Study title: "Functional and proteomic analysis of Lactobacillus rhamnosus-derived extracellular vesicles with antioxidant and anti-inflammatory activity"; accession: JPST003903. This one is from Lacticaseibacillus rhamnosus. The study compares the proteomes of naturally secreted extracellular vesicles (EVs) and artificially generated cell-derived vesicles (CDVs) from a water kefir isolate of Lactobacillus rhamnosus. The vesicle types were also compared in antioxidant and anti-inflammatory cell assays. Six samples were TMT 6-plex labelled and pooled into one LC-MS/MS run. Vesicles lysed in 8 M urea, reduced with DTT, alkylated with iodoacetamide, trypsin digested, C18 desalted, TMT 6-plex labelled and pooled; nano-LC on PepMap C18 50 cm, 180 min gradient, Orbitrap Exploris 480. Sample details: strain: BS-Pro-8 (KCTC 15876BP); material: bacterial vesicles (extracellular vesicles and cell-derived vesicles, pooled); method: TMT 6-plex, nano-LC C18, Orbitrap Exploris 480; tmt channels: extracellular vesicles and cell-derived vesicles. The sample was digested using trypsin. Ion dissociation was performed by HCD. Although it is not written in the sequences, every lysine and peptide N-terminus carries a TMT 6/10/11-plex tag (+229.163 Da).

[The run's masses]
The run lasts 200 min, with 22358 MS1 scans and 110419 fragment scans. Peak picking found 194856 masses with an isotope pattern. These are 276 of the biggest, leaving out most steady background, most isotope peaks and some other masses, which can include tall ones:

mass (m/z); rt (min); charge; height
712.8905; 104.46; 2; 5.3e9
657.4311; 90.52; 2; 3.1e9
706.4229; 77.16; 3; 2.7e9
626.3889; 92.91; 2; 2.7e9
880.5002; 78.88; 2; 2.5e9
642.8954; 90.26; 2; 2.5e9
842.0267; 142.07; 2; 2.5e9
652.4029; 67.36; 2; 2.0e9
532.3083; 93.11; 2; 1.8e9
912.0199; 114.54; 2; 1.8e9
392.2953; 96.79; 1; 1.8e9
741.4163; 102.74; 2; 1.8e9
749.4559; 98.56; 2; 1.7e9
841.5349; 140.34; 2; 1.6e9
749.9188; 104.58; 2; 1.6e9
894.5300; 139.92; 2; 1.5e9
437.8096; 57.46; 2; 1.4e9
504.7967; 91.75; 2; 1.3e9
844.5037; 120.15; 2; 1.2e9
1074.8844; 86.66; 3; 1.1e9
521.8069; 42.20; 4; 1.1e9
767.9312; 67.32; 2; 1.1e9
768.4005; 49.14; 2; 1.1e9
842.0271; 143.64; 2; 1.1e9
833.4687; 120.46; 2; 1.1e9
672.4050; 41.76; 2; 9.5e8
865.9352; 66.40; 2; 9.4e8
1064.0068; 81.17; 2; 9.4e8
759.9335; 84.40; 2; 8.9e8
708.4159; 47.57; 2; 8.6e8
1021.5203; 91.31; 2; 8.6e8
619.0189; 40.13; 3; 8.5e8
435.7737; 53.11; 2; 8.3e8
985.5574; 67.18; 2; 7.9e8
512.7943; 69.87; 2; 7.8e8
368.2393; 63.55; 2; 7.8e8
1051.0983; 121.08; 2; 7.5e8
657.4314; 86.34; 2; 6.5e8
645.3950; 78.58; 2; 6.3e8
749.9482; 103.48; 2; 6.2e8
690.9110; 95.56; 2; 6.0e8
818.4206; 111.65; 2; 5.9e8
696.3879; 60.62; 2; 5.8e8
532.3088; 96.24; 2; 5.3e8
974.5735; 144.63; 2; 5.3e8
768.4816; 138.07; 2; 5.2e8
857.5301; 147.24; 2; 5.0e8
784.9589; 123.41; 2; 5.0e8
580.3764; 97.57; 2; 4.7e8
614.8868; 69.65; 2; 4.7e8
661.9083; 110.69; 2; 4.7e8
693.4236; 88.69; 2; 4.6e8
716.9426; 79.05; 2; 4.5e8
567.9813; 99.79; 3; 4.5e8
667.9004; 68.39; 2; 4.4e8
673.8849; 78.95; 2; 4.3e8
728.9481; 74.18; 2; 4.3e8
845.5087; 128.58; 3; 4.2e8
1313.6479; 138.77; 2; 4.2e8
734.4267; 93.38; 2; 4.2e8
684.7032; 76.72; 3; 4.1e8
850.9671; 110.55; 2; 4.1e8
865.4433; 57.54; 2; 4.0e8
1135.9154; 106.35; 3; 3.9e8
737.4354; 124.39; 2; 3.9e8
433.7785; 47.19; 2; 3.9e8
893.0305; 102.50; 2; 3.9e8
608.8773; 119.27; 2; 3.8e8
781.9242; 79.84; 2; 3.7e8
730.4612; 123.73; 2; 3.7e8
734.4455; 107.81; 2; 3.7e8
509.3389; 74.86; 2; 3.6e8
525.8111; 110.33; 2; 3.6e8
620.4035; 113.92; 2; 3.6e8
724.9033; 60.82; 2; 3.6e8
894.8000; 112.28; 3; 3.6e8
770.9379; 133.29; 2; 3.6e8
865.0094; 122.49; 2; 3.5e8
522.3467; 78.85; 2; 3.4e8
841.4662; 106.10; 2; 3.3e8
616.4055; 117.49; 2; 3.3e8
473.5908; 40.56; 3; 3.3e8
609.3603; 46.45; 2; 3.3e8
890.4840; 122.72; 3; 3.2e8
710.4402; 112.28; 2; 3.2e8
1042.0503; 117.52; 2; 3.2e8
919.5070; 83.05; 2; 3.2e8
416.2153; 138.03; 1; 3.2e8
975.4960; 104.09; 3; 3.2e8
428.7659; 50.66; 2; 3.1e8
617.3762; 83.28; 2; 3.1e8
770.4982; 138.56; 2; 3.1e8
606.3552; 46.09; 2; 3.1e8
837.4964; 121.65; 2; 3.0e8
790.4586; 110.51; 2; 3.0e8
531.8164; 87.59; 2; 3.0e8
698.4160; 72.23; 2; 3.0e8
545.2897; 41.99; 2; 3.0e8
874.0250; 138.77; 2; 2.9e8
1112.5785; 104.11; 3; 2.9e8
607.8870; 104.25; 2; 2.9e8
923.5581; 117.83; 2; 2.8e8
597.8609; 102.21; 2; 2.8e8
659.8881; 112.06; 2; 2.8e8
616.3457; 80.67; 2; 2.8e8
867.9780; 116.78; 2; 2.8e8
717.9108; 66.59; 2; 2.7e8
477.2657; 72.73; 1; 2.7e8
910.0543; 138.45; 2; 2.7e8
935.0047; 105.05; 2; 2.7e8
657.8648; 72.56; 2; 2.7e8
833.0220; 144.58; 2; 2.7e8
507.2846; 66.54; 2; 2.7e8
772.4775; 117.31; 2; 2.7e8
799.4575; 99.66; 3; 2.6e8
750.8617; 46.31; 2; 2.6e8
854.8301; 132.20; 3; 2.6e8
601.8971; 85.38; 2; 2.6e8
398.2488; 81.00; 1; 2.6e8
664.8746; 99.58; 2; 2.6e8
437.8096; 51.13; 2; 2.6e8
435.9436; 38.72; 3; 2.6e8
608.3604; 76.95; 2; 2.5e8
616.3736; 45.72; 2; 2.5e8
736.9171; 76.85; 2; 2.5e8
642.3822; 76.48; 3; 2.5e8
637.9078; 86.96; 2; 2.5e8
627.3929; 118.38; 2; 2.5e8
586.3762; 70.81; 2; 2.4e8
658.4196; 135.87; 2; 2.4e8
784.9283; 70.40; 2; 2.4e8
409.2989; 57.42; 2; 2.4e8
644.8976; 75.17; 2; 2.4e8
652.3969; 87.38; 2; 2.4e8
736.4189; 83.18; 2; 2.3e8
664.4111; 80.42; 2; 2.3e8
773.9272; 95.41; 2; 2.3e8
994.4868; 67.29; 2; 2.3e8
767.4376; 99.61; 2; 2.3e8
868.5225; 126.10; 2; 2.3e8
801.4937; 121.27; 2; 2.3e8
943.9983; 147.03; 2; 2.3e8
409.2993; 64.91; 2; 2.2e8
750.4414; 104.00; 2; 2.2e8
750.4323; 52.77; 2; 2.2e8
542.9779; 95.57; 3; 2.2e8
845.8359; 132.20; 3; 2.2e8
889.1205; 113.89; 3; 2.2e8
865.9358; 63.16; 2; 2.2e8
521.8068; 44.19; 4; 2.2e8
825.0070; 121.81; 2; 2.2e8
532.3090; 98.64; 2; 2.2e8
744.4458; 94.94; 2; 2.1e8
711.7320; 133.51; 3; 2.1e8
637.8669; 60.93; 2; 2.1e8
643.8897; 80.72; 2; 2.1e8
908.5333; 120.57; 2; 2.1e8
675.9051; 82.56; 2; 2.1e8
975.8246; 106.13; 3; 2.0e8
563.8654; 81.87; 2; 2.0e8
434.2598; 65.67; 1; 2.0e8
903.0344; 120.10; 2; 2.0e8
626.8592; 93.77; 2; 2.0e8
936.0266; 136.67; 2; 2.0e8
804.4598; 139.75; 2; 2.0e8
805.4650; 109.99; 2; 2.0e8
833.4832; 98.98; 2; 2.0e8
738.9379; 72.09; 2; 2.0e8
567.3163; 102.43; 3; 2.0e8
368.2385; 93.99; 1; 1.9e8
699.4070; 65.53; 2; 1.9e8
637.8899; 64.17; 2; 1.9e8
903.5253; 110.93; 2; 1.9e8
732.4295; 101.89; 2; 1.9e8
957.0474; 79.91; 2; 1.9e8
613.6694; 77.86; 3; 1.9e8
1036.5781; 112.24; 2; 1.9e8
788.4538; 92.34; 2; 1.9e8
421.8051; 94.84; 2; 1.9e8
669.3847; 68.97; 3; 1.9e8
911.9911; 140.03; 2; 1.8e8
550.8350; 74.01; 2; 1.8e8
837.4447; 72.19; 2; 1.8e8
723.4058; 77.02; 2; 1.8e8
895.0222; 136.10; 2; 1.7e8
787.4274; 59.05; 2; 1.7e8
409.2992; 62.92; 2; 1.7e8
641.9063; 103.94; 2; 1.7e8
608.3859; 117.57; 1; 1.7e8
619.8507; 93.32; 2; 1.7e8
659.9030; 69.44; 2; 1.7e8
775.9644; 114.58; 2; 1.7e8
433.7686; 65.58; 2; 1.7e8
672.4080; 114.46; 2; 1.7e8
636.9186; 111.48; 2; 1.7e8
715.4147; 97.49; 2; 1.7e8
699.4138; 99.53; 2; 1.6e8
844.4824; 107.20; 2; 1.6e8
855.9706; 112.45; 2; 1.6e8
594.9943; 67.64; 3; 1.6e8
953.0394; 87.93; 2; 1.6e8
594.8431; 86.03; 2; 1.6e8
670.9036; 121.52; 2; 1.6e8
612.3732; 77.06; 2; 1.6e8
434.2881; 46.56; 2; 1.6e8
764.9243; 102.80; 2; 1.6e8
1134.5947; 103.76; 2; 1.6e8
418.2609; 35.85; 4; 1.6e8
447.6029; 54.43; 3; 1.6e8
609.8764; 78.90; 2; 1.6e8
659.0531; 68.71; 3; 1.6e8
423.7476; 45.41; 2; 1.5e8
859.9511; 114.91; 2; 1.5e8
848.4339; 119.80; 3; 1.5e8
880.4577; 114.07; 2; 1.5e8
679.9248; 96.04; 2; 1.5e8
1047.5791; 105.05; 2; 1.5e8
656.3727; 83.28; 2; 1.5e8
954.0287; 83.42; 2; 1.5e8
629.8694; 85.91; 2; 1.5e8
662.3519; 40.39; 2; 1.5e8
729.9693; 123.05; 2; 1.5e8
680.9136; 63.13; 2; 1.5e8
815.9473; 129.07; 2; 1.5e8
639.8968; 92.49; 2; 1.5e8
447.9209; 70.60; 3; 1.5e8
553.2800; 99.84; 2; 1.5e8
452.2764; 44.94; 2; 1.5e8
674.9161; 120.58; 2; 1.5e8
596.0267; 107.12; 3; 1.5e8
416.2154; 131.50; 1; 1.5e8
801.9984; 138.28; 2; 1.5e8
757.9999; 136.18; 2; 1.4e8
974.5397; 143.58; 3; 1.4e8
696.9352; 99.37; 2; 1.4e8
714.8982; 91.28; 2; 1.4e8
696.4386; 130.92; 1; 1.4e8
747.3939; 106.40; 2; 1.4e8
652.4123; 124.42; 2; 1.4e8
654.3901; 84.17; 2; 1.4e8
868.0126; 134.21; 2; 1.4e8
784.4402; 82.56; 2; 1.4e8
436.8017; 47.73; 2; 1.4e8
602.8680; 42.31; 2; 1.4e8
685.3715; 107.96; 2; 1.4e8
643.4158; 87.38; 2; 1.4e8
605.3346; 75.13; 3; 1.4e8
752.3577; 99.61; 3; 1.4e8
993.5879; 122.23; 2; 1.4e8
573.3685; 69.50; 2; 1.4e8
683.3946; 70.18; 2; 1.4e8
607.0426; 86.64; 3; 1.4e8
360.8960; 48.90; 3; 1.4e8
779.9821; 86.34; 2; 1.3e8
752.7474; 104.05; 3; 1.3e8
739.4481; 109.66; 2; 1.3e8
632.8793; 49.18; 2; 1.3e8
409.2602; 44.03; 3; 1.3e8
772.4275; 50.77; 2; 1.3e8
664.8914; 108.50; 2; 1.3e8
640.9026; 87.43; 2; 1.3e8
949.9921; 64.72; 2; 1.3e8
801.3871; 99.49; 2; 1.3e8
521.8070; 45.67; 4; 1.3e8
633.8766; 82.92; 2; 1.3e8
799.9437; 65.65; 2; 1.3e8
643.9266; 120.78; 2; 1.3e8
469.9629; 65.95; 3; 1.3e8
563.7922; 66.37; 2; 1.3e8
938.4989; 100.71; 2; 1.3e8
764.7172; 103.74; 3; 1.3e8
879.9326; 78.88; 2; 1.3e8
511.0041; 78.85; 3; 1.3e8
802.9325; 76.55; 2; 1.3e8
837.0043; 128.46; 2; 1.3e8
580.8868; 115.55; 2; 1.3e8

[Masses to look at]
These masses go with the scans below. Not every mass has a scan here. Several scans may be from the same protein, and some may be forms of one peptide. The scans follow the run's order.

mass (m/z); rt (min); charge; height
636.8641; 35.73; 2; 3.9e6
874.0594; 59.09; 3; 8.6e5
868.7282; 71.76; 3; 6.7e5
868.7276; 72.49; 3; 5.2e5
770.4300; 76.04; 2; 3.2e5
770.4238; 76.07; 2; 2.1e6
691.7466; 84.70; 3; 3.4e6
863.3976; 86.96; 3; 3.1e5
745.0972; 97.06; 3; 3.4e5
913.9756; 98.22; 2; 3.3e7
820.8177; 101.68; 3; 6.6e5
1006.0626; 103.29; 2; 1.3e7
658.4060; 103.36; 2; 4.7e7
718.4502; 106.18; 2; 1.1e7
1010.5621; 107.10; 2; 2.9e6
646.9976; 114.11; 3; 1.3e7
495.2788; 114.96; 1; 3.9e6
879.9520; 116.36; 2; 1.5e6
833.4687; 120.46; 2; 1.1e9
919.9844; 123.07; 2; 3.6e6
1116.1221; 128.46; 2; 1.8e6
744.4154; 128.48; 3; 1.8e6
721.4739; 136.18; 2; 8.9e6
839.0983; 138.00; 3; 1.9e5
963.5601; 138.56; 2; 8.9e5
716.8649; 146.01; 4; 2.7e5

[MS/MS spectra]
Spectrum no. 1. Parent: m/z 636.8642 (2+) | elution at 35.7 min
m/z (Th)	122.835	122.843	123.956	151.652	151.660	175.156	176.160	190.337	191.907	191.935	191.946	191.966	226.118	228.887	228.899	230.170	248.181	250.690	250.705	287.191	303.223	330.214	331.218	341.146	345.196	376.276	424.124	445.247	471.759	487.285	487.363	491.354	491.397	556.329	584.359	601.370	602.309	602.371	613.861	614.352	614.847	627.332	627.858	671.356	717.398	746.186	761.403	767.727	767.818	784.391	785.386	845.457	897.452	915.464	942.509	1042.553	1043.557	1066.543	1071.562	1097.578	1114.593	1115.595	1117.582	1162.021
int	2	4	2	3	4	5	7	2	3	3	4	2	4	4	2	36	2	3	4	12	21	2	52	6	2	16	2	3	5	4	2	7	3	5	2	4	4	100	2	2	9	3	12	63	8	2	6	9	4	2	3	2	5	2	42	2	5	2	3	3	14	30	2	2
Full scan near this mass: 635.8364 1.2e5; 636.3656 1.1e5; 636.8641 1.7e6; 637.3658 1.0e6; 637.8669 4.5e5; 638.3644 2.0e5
Sequence: TPQDPEK (prob. 70%) / another sequence or form (prob. 30%)
From: Methionyl-tRNA formyltransferase (fmt, A0AAX0K1P6), if the peptide is right
Peak assignments:
ion	m/z
int(PQ)	226.12
cleaved tag	230.17
a1	303.22
b1	331.22
int(PQD)	341.15
y1	376.28
y6 2+	471.76
b3	556.33
y3-H2O	584.36
y3	602.37
prec-H2O 2+	627.86
b4	671.36
y4	717.40
y5	845.46
b6	897.45
y6	942.51

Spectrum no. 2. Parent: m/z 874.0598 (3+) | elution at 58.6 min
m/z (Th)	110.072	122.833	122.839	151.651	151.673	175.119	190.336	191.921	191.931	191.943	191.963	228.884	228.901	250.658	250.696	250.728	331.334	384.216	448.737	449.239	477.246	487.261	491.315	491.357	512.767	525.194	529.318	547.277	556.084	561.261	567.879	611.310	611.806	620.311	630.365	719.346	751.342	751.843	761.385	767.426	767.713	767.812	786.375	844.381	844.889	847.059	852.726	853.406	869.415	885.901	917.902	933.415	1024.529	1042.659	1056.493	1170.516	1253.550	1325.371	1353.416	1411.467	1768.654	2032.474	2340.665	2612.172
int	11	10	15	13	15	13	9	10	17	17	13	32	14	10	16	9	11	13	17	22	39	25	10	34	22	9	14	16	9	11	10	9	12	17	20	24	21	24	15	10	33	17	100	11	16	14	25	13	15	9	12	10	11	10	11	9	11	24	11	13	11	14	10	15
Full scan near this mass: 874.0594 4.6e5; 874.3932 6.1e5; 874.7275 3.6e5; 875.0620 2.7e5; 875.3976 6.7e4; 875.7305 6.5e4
Sequence: IGETHEGASQM(+15.99)DWM(+15.99)PQEQER (prob. 99%)
From: Elongation factor G (fusA, A0AAX0JZ08)
Peak assignments:
ion	m/z
H immonium	110.07
y1	175.12
b5 2+	384.22
b6 2+	448.74
b7 2+	477.25
b8 2+	512.77
b3	529.32
b9-H2O 2+	547.28
y4	561.26
b10-H2O 2+	611.31
b10-NH3 2+	611.81
b10 2+	620.31
b4	630.37
b12 2+	751.34
b12 2+ isotope	751.84
b5	767.43
y6	786.38
b13 2+	844.38
b13 2+ isotope	844.89
prec-CH4SO 3+	852.73
y7-CH4SO	869.42
b14 2+	917.90
y7	933.42
b8	1024.53
y9-CH4SO	1170.52

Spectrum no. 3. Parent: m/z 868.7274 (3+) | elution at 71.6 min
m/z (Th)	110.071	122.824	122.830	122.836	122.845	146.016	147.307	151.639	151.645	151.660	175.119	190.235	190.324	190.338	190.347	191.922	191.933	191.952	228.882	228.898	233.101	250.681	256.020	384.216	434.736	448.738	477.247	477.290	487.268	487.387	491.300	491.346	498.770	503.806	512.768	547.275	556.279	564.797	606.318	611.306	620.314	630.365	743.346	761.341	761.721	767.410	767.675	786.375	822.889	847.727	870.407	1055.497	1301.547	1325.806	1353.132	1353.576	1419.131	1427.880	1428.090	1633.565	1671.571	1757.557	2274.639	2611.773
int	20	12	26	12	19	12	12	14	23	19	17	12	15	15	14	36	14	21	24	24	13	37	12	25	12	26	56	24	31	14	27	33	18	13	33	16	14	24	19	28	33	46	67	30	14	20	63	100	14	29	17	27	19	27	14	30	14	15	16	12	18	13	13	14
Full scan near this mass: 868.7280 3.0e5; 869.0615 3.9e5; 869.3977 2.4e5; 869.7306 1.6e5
Relative to scan 2, this peptide measures about 16.00 Da lighter. Shared peaks include scan 2's b4, b5 2+, b6 2+, b7 2+, b8 2+, b10 2+, y1 and y6. Shifted by that mass, divided by the ion's charge: scan 2's b12 2+ to 743.35.
Sequence: IGETHEGASQMDWM(+15.99)PQEQER (prob. 95%)
From: Elongation factor G (fusA, A0AAX0JZ08)
Peak assignments:
ion	m/z
H immonium	110.07
y1	175.12
b5 2+	384.22
b6 2+	448.74
b7 2+	477.25
b8 2+	512.77
b9-H2O 2+	547.28
b9 2+	556.28
b10-H2O 2+	611.31
b10 2+	620.31
b4	630.37
b12 2+	743.35
y6	786.38
y8-CH4SO	1055.50

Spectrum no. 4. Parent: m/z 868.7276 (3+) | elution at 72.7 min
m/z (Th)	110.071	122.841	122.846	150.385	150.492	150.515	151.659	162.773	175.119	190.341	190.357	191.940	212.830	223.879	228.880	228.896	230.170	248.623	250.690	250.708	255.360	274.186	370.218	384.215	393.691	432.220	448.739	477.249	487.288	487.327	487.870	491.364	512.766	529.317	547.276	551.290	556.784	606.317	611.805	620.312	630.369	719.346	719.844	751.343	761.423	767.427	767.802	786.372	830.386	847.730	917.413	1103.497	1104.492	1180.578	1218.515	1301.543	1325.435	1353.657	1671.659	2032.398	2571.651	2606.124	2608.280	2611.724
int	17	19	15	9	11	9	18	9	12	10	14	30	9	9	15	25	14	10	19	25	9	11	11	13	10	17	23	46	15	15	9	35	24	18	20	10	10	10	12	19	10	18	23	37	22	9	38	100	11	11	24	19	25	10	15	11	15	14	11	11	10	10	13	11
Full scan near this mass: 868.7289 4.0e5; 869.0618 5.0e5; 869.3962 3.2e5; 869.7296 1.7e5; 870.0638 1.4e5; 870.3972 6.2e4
The same precursor as scan 3. A modification may sit on another residue here, which would move the fragments between the two sites. The peaks in common include scan 3's b4, b5 2+, b6 2+, b7 2+, b8 2+, b10 2+, y1 and y6.
Sequence: IGETHEGASQM(+15.99)DWMPQEQER (prob. 99%)
From: Elongation factor G (fusA, A0AAX0JZ08)
Peak assignments:
ion	m/z
H immonium	110.07
y1	175.12
cleaved tag	230.17
b5 2+	384.22
y6 2+	393.69
y3	432.22
b6 2+	448.74
b7 2+	477.25
b8 2+	512.77
b3	529.32
b9-H2O 2+	547.28
b10-NH3 2+	611.81
b10 2+	620.31
b4	630.37
b12 2+	751.34
b5	767.43
y6	786.37
y7	917.41
y8	1103.50
y8 isotope	1104.49
y9	1218.52

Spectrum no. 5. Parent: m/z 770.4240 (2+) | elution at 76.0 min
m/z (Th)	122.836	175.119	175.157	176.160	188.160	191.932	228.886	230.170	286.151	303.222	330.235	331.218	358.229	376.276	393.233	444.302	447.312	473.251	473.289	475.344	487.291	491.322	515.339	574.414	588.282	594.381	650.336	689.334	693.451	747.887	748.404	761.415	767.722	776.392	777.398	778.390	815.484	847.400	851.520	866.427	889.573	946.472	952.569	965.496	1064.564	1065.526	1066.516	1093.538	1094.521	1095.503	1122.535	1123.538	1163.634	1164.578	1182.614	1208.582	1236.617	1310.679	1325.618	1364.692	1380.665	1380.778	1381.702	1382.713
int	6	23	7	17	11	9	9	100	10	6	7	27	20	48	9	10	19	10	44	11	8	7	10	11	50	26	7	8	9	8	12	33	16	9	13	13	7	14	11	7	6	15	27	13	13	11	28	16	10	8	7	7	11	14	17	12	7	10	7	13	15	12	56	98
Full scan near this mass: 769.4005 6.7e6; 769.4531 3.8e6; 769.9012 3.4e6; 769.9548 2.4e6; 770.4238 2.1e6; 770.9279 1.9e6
Sequence: QDDTGTVFAK (prob. 99%)
From: Methionyl-tRNA formyltransferase (fmt, A0AAX0K1P6)
Peak assignments:
ion	m/z
cleaved tag	230.17
a1	330.24
b1	358.23
y1	376.28
y2	447.31
b2	473.25
b3	588.28
y3	594.38
b4	689.33
y4	693.45
prec-H2O 2+	761.42
b6	847.40
y6	851.52
b7	946.47
y7	952.57
b8	1093.54
b9	1164.58
y9	1182.61

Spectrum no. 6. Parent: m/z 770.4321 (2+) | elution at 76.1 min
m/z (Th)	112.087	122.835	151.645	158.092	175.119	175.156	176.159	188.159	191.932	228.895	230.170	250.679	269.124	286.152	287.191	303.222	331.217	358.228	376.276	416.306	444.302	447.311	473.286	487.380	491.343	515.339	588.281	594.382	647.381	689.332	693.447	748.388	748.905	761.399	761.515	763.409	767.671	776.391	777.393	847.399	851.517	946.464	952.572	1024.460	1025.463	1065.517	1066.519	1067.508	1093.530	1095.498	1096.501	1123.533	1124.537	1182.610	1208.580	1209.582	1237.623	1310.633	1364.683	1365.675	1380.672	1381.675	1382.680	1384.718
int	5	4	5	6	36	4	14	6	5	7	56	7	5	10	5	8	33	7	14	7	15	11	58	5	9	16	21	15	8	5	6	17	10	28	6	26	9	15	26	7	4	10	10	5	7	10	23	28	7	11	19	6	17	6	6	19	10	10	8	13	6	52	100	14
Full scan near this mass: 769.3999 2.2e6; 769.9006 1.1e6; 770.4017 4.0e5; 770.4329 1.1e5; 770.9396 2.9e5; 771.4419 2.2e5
The same precursor as scan 5 and at about the same time. The peaks in common include that scan's b8, y1, y2, y3, y4, y6, y7 and y9.
Sequence: QDDTGTVFAK (prob. 90%)
From: Methionyl-tRNA formyltransferase (fmt, A0AAX0K1P6)
Peak assignments:
ion	m/z
cleaved tag	230.17
b1	358.23
y1	376.28
y2	447.31
b3	588.28
y3	594.38
b4	689.33
y4	693.45
b6	847.40
y6	851.52
b7	946.46
y7	952.57
b8	1093.53
y9	1182.61

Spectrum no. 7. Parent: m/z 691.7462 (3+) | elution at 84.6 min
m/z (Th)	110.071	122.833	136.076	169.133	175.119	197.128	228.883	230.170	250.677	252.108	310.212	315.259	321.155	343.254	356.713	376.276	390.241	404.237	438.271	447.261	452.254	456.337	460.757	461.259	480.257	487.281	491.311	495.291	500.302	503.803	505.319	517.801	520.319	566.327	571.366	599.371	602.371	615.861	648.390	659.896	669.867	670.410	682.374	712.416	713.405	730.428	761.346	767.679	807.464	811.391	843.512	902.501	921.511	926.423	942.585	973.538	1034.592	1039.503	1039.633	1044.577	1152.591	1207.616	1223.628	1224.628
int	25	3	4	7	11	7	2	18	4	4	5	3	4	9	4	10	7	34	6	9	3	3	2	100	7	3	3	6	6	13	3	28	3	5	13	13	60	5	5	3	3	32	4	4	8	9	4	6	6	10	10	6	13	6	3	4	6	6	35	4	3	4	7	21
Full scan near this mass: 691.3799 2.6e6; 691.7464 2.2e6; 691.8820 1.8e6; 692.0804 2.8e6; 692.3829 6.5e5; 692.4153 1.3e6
Sequence: QAAVAHNIPVLQPEK (prob. 98%)
From: Methionyl-tRNA formyltransferase (fmt, A0AAX0K1P6)
Peak assignments:
ion	m/z
H immonium	110.07
int(PV-CO)	169.13
int(PV)	197.13
cleaved tag	230.17
int(HN)	252.11
int(IPV)	310.21
y4-H2O 2+	356.71
y1	376.28
b6 2+	404.24
int(PVLQ)	438.27
b7-H2O 2+	452.25
b7 2+	461.26
b3	500.30
y2	505.32
b8 2+	517.80
y7 2+	520.32
b9 2+	566.33
b4	599.37
y3	602.37
b10 2+	615.86
b5	670.41
y4-H2O	712.42
y4-NH3	713.41
y4	730.43
b6	807.46
y5	843.51
b7	921.51
y6	942.59
b8	1034.59
y7	1039.63
Another precursor seems to contribute: LIDTTEAAYR, charge 2, m/z 691.38; its peaks: y1 175.12, b2 456.34, y4 480.26, b3 571.37, y7 811.39, b6 902.50, y8 926.42, b7 973.54, y9 1039.50, b8 1044.58

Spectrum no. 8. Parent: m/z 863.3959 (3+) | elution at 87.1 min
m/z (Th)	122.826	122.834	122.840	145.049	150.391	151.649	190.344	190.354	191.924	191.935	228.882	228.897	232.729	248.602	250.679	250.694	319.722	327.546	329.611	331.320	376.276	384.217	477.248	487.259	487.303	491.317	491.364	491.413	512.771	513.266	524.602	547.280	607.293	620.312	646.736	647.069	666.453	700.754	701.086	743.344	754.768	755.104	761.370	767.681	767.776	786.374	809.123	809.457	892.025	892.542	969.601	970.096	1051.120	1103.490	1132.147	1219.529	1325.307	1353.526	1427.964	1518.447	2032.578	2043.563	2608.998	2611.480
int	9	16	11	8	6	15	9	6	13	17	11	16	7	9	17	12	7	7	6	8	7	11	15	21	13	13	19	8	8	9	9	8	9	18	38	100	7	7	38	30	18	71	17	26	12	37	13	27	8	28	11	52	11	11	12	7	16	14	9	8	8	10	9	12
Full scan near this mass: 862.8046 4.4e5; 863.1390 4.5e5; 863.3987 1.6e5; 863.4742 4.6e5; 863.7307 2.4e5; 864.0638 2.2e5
Compared with scan 3, this peptide measures about 15.99 Da lighter. Recurring here: scan 3's b5 2+, b7 2+, b8 2+, b10 2+, b12 2+ and y6.
Sequence: IGETHEGASQMDWMPQEQER (prob. 90%)
From: Elongation factor G (fusA, A0AAX0JZ08)
Peak assignments:
ion	m/z
b5 2+	384.22
b7 2+	477.25
b8 2+	512.77
b9-H2O 2+	547.28
b10 2+	620.31
b12 2+	743.34
y6	786.37
y8	1103.49

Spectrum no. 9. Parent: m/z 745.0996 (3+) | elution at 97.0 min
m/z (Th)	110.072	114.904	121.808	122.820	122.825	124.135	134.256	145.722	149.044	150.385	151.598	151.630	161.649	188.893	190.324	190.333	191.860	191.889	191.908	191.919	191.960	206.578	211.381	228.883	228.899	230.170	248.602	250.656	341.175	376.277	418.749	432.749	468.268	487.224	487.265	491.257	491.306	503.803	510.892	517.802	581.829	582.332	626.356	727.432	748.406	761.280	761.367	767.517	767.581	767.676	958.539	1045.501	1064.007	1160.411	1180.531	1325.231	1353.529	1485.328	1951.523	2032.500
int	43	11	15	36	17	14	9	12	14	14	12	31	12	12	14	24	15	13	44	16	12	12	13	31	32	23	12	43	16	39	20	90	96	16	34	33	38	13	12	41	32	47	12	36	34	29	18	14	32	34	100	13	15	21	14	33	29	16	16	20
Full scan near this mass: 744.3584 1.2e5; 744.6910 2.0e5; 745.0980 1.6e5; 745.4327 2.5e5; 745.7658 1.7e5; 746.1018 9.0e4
Sequence: LQANAHAVQLPIGAEDK (prob. 95%)
From: Elongation factor G (fusA, A0AAX0JZ08)
Peak assignments:
ion	m/z
H immonium	110.07
cleaved tag	230.17
y1	376.28
b6 2+	432.75
b7 2+	468.27
y2	491.31
b8 2+	517.80
b9 2+	581.83
b5	727.43
y5	748.41
y7	958.54

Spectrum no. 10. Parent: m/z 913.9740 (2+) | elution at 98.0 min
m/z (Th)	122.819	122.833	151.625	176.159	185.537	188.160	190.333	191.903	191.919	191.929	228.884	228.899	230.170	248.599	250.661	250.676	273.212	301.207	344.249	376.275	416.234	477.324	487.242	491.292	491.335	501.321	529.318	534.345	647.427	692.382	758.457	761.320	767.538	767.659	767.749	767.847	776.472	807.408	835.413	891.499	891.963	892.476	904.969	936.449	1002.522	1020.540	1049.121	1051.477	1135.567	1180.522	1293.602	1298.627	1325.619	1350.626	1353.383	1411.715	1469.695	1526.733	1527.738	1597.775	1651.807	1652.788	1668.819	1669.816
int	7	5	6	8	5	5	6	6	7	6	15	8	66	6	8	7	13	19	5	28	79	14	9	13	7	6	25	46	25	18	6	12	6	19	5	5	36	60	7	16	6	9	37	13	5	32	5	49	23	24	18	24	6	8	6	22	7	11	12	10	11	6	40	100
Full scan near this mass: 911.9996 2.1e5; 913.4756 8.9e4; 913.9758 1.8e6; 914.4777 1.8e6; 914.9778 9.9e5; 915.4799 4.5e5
Sequence: ADLYDEDELGTK (prob. 99%)
From: Elongation factor G (fusA, A0AAX0JZ08)
Peak assignments:
ion	m/z
cleaved tag	230.17
a1	273.21
b1	301.21
y1	376.28
b2	416.23
y2	477.32
a3	501.32
b3	529.32
y3	534.35
y4	647.43
b4	692.38
y5-H2O	758.46
y5	776.47
b5	807.41
y6	891.50
prec-H2O 2+	904.97
b6	936.45
y7-H2O	1002.52
y7	1020.54
b7	1051.48
y8	1135.57
b8	1180.52
b9	1293.60
y9	1298.63
b10	1350.63
y10	1411.72
y11	1526.73
y11 isotope	1527.74

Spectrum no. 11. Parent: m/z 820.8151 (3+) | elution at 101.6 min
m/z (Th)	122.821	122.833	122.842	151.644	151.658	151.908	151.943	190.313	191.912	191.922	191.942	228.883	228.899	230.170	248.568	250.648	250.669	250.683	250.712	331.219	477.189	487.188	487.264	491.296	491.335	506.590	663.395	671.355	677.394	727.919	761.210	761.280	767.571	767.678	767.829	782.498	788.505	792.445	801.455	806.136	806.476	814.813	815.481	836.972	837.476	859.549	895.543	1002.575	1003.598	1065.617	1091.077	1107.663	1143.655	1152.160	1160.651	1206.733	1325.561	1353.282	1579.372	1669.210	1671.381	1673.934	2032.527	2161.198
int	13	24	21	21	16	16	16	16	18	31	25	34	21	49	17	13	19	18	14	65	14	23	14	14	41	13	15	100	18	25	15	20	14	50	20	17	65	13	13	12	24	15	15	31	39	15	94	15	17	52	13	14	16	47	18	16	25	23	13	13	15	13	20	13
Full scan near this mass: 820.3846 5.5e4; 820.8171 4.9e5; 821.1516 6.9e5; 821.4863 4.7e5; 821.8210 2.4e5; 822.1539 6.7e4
Sequence: TPQDPEKVTFAPTITK (prob. 99%)
From: Methionyl-tRNA formyltransferase (fmt, A0AAX0K1P6)
Peak assignments:
ion	m/z
cleaved tag	230.17
b1	331.22
b4	671.36
b8 2+	677.39
b9 2+	727.92
y10 2+	782.50
y5	788.51
b10-H2O 2+	792.45
b10 2+	801.46
prec-H2O 3+	814.81
b11 2+	836.97
b11 2+ isotope	837.48
y6	859.55
y12 2+	895.54
y15 2+	1065.62
y8	1107.66
y9	1206.73

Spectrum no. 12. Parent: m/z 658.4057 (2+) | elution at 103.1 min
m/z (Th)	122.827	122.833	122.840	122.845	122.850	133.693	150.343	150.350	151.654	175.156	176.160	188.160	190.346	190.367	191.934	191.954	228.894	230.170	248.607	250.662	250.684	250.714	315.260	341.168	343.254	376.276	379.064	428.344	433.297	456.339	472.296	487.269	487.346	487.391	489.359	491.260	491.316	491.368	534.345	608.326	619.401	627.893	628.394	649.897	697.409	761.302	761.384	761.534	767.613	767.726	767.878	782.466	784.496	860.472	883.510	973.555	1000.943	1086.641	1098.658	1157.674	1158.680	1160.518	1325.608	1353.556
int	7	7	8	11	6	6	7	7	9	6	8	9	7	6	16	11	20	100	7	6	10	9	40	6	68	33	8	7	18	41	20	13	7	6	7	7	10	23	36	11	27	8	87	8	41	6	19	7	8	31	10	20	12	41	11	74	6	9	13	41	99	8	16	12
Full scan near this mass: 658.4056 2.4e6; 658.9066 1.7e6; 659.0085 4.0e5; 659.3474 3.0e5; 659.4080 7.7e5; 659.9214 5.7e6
Sequence: ILYYTGK (prob. 99%)
From: Elongation factor G (fusA, A0AAX0JZ08)
Peak assignments:
ion	m/z
cleaved tag	230.17
a1	315.26
b1	343.25
y1	376.28
a2	428.34
y2	433.30
b2	456.34
y3	534.35
b3	619.40
prec-NH3 2+	649.90
y4	697.41
b4	782.47
y5	860.47
b5	883.51
y6	973.56

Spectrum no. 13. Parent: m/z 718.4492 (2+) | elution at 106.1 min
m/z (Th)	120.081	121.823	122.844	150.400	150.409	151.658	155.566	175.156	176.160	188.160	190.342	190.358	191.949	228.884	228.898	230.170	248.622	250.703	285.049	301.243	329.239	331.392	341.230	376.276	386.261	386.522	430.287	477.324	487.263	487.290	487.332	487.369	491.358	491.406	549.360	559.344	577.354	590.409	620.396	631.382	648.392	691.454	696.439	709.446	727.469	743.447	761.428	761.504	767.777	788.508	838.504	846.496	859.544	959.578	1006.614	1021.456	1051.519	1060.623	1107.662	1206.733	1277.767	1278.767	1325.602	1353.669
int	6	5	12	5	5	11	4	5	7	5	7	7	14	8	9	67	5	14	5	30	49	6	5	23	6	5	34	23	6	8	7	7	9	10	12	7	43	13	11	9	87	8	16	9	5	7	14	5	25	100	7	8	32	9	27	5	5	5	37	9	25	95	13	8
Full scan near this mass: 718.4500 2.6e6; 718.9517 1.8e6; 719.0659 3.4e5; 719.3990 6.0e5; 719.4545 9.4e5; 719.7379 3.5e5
Against scan 11, this peptide measures about 1024.54 Da lighter. Shared peaks include scan 11's y5, y6 and y8.
Sequence: VTFAPTITK (prob. 99%)
From: Methionyl-tRNA formyltransferase (fmt, A0AAX0K1P6)
Peak assignments:
ion	m/z
F immonium	120.08
cleaved tag	230.17
a1	301.24
b1	329.24
y1	376.28
b2	430.29
y2	477.32
a3	549.36
b3-H2O	559.34
b3	577.35
y3	590.41
a4	620.40
b4	648.39
y4	691.45
prec-H2O 2+	709.45
y5	788.51
b6	846.50
y6	859.54
b7	959.58
y7	1006.61
b8	1060.62
y8	1107.66

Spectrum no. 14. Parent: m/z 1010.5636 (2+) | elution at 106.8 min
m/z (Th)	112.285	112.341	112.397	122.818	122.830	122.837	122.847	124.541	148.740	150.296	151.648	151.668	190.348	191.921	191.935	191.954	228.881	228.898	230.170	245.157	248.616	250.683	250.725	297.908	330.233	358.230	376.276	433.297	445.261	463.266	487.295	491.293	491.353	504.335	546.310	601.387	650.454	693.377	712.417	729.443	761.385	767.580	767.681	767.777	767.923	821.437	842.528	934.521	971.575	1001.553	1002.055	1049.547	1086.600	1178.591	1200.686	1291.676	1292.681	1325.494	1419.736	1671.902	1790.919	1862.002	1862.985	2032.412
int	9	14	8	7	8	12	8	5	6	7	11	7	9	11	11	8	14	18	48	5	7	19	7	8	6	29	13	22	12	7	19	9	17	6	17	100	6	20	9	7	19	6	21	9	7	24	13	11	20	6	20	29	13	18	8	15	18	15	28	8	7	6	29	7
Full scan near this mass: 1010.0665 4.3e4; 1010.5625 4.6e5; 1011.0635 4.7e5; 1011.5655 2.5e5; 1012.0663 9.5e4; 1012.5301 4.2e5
Sequence: QSTFQIDELQPAGK (prob. 99%)
From: Methionyl-tRNA formyltransferase (fmt, A0AAX0K1P6)
Peak assignments:
ion	m/z
cleaved tag	230.17
a1	330.23
b1	358.23
y1	376.28
y2	433.30
b2	445.26
y3	504.34
b3	546.31
y4	601.39
b4	693.38
y5-NH3	712.42
y5	729.44
b5	821.44
y6	842.53
b6	934.52
y7	971.58
prec-H2O 2+	1001.55
prec-NH3 2+	1002.06
b7	1049.55
y8	1086.60
b8	1178.59
b9	1291.68
b9 isotope	1292.68
b10	1419.74

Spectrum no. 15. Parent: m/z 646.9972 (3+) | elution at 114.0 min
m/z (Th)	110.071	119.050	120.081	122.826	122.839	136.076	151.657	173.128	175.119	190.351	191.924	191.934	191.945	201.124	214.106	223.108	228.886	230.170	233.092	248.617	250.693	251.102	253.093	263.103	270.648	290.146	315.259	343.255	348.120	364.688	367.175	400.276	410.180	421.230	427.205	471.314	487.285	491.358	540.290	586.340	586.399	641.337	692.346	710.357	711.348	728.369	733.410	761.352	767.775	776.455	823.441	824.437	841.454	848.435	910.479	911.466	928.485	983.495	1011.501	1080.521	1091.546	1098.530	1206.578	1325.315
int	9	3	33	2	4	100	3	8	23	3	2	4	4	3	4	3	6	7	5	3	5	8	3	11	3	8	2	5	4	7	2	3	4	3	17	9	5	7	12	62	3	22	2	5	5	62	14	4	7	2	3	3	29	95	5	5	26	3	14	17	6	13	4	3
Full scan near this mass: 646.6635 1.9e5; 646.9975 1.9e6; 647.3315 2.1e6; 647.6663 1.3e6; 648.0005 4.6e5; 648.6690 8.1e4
Sequence: IGADFDYSLSTLHDR (prob. 99%)
From: Elongation factor G (fusA, A0AAX0JZ08)
Peak assignments:
ion	m/z
H immonium	110.07
F immonium	120.08
Y immonium	136.08
int(SL-CO)	173.13
y1	175.12
int(SL)	201.12
y3 2+	214.11
int(YS-CO)	223.11
cleaved tag	230.17
int(YS-H2O)	233.09
int(YS)	251.10
int(HD)	253.09
int(DF)	263.10
y4 2+	270.65
y2	290.15
a1	315.26
b1	343.26
y6 2+	364.69
b2	400.28
y3-NH3	410.18
y7 2+	421.23
y3	427.21
b3	471.31
y4	540.29
b4	586.34
y5	641.34
y6-H2O	710.36
y6-NH3	711.35
y6	728.37
b5	733.41
y13-H2O 2+	761.35
y7-H2O	823.44
y7-H2O isotope	824.44
y7	841.45
b6	848.44
y8-H2O	910.48
y8-NH3	911.47
y8	928.49
b7	1011.50
b8-H2O	1080.52
y9	1091.55
b8	1098.53
y10	1206.58

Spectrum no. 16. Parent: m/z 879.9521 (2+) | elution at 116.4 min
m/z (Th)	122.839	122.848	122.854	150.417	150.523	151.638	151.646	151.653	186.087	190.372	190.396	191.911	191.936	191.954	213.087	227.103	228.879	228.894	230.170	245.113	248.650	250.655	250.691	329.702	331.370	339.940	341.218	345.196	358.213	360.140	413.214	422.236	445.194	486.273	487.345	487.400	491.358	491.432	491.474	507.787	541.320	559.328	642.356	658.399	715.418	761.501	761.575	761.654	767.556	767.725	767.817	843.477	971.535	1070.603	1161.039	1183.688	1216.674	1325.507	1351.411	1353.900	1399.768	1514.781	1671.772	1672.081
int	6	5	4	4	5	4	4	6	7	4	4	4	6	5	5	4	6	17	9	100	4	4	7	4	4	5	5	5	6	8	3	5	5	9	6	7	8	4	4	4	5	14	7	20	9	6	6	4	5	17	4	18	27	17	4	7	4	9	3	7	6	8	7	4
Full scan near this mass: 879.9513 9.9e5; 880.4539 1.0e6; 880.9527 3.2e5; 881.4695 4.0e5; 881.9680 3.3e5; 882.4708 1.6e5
Sequence: DLTVGQQVITDDPE (prob. 99%)
From: Methionyl-tRNA formyltransferase (fmt, A0AAX0K1P6)
Peak assignments:
ion	m/z
int(GQ)	186.09
int(DP)	213.09
y2-H2O	227.10
cleaved tag	230.17
y2	245.11
int(QVI)	341.22
b1	345.20
y3	360.14
int(VGQQ)	413.21
int(ITDD)	445.19
b3-H2O	541.32
b3	559.33
b4	658.40
b5	715.42
b6	843.48
b7	971.54
b8	1070.60
b9	1183.69
b11	1399.77
b12	1514.78

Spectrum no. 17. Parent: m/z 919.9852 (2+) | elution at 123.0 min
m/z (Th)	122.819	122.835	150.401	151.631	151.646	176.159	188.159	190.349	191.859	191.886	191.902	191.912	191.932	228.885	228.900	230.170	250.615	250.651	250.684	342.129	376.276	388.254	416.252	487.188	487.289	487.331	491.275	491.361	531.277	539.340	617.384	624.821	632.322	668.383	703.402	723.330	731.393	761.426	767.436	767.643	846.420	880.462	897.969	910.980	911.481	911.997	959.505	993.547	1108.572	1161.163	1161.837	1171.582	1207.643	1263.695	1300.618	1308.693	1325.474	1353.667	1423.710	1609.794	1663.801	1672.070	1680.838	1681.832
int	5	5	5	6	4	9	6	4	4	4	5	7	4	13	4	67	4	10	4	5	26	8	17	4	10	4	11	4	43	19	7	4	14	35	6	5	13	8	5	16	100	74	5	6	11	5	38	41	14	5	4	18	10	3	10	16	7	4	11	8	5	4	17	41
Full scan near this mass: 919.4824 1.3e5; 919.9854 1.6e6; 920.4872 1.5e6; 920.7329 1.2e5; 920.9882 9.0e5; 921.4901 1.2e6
Sequence: WDTVDIPDEYK (prob. 99%)
From: Elongation factor G (fusA, A0AAX0JZ08)
Peak assignments:
ion	m/z
cleaved tag	230.17
int(PDE)	342.13
y1	376.28
a1	388.25
b1	416.25
b2	531.28
y2	539.34
b3	632.32
y3	668.38
a4	703.40
b4	731.39
b5	846.42
y5	880.46
prec-H2O 2+	910.98
prec-H2O 2+ isotope	911.48
b6	959.51
y6	993.55
y7	1108.57
b8	1171.58
y8	1207.64
b9	1300.62
y9	1308.69
y10	1423.71

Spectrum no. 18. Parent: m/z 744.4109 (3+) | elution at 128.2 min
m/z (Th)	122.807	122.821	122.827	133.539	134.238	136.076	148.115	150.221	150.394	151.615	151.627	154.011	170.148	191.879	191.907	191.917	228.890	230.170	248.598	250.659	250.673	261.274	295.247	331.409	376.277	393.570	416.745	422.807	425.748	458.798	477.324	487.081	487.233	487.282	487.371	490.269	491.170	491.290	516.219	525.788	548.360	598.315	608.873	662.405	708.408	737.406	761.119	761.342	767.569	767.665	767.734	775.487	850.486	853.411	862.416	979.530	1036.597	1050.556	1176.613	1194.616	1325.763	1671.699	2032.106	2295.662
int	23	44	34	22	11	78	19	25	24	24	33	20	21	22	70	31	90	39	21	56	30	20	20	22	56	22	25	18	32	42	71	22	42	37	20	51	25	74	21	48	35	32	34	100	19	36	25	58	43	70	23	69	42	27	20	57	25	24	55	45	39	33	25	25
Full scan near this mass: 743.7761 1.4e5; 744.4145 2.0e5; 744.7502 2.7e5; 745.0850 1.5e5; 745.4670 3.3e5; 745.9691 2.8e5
Sequence: VYSGTLEAGSYVLNATK (prob. 90%)
From: Elongation factor G (fusA, A0AAX0JZ08)
Peak assignments:
ion	m/z
Y immonium	136.08
cleaved tag	230.17
y1	376.28
y2	477.32
int(YVLN)	490.27
y3	548.36
y4	662.41
b5	737.41
y5	775.49
b6	850.49
b7	979.53
b8	1050.56
b10-H2O	1176.61
b10	1194.62

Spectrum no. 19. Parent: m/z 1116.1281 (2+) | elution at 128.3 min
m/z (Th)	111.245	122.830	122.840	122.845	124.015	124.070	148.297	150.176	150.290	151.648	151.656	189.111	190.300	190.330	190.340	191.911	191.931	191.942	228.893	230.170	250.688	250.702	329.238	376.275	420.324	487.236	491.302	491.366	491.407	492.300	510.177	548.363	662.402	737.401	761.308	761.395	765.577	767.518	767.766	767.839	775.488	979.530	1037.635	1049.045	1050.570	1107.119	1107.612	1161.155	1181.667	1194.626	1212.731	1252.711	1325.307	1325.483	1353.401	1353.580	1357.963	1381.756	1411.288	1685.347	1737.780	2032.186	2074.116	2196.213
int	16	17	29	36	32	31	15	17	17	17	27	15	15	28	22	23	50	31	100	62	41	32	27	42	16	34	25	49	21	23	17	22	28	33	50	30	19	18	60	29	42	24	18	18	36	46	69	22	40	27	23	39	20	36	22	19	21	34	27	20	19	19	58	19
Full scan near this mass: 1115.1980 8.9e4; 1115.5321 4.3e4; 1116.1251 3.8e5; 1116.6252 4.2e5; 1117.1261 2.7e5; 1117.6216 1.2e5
Same neutral mass as scan 18, in a different charge state and at about the same time. Recurring here: scan 18's b5, b7, b8, b10, y1, y3, y4 and y5.
Sequence: VYSGTLEAGSYVLNATK (prob. 99%)
From: Elongation factor G (fusA, A0AAX0JZ08)
Peak assignments:
ion	m/z
cleaved tag	230.17
b1	329.24
y1	376.28
b2	492.30
y3	548.36
y4	662.40
b5	737.40
y5	775.49
b7	979.53
y7	1037.64
b8	1050.57
prec-H2O 2+	1107.12
prec-NH3 2+	1107.61
y9	1181.67
b10	1194.63
y10	1252.71
y11	1381.76

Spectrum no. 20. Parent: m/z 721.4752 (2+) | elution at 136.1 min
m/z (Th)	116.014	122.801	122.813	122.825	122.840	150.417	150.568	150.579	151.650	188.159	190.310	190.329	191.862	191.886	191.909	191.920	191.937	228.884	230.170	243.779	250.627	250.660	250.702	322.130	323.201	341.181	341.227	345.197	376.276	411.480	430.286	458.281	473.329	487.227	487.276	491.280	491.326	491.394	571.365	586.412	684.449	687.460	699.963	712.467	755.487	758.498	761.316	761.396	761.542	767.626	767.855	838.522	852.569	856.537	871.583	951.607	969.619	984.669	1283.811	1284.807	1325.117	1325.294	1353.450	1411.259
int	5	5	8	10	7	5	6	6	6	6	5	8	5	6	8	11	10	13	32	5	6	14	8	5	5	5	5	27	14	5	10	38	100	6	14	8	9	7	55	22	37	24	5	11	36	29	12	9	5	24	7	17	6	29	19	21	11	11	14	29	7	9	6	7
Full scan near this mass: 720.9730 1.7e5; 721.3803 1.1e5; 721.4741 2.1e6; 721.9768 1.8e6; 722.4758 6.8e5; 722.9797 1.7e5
Sequence: DLLLATLPK (prob. 99%)
From: Methionyl-tRNA formyltransferase (fmt, A0AAX0K1P6)
Peak assignments:
ion	m/z
cleaved tag	230.17
b1	345.20
y1	376.28
a2	430.29
b2	458.28
y2	473.33
b3	571.37
y3	586.41
b4	684.45
y4	687.46
prec-H2O 2+	712.47
b5	755.49
y5	758.50
b6-H2O	838.52
b6	856.54
y6	871.58
b7-H2O	951.61
b7	969.62
y7	984.67

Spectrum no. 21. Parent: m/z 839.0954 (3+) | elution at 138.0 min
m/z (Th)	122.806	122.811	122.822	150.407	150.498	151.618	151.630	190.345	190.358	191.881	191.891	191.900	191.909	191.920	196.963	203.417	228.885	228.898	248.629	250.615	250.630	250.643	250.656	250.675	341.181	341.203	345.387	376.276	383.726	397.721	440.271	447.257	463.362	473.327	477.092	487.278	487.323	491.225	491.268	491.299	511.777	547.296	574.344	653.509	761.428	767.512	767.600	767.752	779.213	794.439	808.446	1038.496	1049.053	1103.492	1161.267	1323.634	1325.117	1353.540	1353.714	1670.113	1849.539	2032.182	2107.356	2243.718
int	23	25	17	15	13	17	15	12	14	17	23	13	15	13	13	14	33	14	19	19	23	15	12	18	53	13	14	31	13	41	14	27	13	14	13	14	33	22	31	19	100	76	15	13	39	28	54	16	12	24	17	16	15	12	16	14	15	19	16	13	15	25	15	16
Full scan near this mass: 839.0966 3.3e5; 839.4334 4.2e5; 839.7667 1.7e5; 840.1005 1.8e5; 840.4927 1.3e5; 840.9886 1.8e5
Sequence: AHNELVEAVADVDDGIM(+15.99)DK (prob. 99%)
From: Elongation factor G (fusA, A0AAX0JZ08)
Peak assignments:
ion	m/z
b4 2+	341.18
y1	376.28
b5 2+	397.72
b6 2+	447.26
y2	491.30
b7 2+	511.78
b8 2+	547.30
y3-CH4SO	574.34
b5	794.44
y5	808.45
y7	1038.50
y10	1323.63

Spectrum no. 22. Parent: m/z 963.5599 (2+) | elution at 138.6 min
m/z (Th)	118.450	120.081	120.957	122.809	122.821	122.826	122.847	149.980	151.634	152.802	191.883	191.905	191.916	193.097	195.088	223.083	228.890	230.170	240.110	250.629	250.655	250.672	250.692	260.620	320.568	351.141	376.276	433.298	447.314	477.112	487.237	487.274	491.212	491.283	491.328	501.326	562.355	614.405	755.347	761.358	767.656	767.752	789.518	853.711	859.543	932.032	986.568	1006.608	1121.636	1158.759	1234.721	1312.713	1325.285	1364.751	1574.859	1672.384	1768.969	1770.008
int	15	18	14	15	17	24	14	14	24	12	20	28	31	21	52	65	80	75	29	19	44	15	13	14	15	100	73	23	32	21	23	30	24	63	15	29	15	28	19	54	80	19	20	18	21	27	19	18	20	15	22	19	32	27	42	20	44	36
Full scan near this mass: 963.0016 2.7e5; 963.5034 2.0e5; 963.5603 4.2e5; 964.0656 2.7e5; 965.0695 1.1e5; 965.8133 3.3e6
Sequence: GITITSAATTAFWK (prob. 90%)
From: Elongation factor G (fusA, A0AAX0JZ08)
Peak assignments:
ion	m/z
F immonium	120.08
cleaved tag	230.17
y1	376.28
b3	501.33
y2	562.36
b4	614.41
y10	1312.71
b12	1364.75

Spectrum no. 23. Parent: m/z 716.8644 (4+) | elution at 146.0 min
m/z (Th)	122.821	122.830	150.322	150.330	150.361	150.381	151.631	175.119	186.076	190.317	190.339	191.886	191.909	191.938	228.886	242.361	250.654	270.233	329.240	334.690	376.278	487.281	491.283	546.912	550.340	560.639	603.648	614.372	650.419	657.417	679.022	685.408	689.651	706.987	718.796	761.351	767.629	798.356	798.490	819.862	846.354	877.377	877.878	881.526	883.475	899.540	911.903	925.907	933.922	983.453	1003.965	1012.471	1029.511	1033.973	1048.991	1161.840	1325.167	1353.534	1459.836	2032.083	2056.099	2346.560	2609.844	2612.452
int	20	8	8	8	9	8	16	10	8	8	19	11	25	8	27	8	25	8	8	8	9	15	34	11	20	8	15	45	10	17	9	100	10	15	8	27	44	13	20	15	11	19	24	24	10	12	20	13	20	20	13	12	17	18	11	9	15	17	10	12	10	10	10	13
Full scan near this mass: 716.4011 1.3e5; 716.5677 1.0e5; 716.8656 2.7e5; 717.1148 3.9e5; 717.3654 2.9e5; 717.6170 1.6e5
Sequence: VLDGAITVLDAQSGVEPQTENVWR + a calcium ion in place of two protons (+37.947 Da) (site open) (prob. 40%) / another sequence or form (prob. 60%)
From: Elongation factor G (fusA, A0AAX0JZ08), if the peptide is right
Peak assignments:
ion	m/z
y1	175.12
b1	329.24
b4	614.37
a5	657.42
b5	685.41
b6	798.49
y14 2+	819.86
y15 2+	877.38
y15 2+ isotope	877.88
b7-H2O	881.53
b7	899.54
y16 2+	933.92
y17 2+	983.45
y8	1029.51
y18 2+	1033.97

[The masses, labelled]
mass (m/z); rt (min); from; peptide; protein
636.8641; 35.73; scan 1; TPQDPEK (uncertain); fmt, if the peptide is right
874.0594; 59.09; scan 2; IGETHEGASQM(+15.99)DWM(+15.99)PQEQER; fusA
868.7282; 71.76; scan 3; IGETHEGASQMDWM(+15.99)PQEQER; fusA
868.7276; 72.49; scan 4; IGETHEGASQM(+15.99)DWMPQEQER; fusA
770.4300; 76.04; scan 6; QDDTGTVFAK; fmt
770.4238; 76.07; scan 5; QDDTGTVFAK; fmt
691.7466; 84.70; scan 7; QAAVAHNIPVLQPEK; fmt
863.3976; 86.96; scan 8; IGETHEGASQMDWMPQEQER; fusA
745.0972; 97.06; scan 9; LQANAHAVQLPIGAEDK; fusA
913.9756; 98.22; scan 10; ADLYDEDELGTK; fusA
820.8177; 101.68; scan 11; TPQDPEKVTFAPTITK; fmt
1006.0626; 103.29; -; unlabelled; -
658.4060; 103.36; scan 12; ILYYTGK; fusA
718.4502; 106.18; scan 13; VTFAPTITK; fmt
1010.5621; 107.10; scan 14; QSTFQIDELQPAGK; fmt
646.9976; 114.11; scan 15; IGADFDYSLSTLHDR; fusA
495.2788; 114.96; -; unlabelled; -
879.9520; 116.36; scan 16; DLTVGQQVITDDPE; fmt
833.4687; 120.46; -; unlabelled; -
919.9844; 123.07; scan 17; WDTVDIPDEYK; fusA
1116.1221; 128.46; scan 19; VYSGTLEAGSYVLNATK; fusA
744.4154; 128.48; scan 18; VYSGTLEAGSYVLNATK; fusA
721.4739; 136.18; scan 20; DLLLATLPK; fmt
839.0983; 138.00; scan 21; AHNELVEAVADVDDGIM(+15.99)DK; fusA
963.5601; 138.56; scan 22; GITITSAATTAFWK; fusA
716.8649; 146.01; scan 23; VLDGAITVLDAQSGVEPQTENVWR and a calcium ion in place of two protons (+37.947 Da), position not fixed by the fragments (only a guess); fusA, if the peptide is right

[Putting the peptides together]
- Scans 2, 3, 4, 8, 9, 10, 12, 15, 17, 18, 19, 21 and 22: 9 peptides of Elongation factor G (fusA, A0AAX0JZ08). These scans cover residues 32-38, 42-75, 142-173, 185-207, 213-231 and 332-348 of its 700 residues. Scan 23 may belong here too.
- Scans 5, 6, 7, 11, 13, 14, 16 and 20: 7 peptides of Methionyl-tRNA formyltransferase (fmt, A0AAX0K1P6). These scans cover residues 51-65, 159-168, 175-183, 192-207, 277-290 and 305-318 of its 318 residues. Scan 1 may belong here too.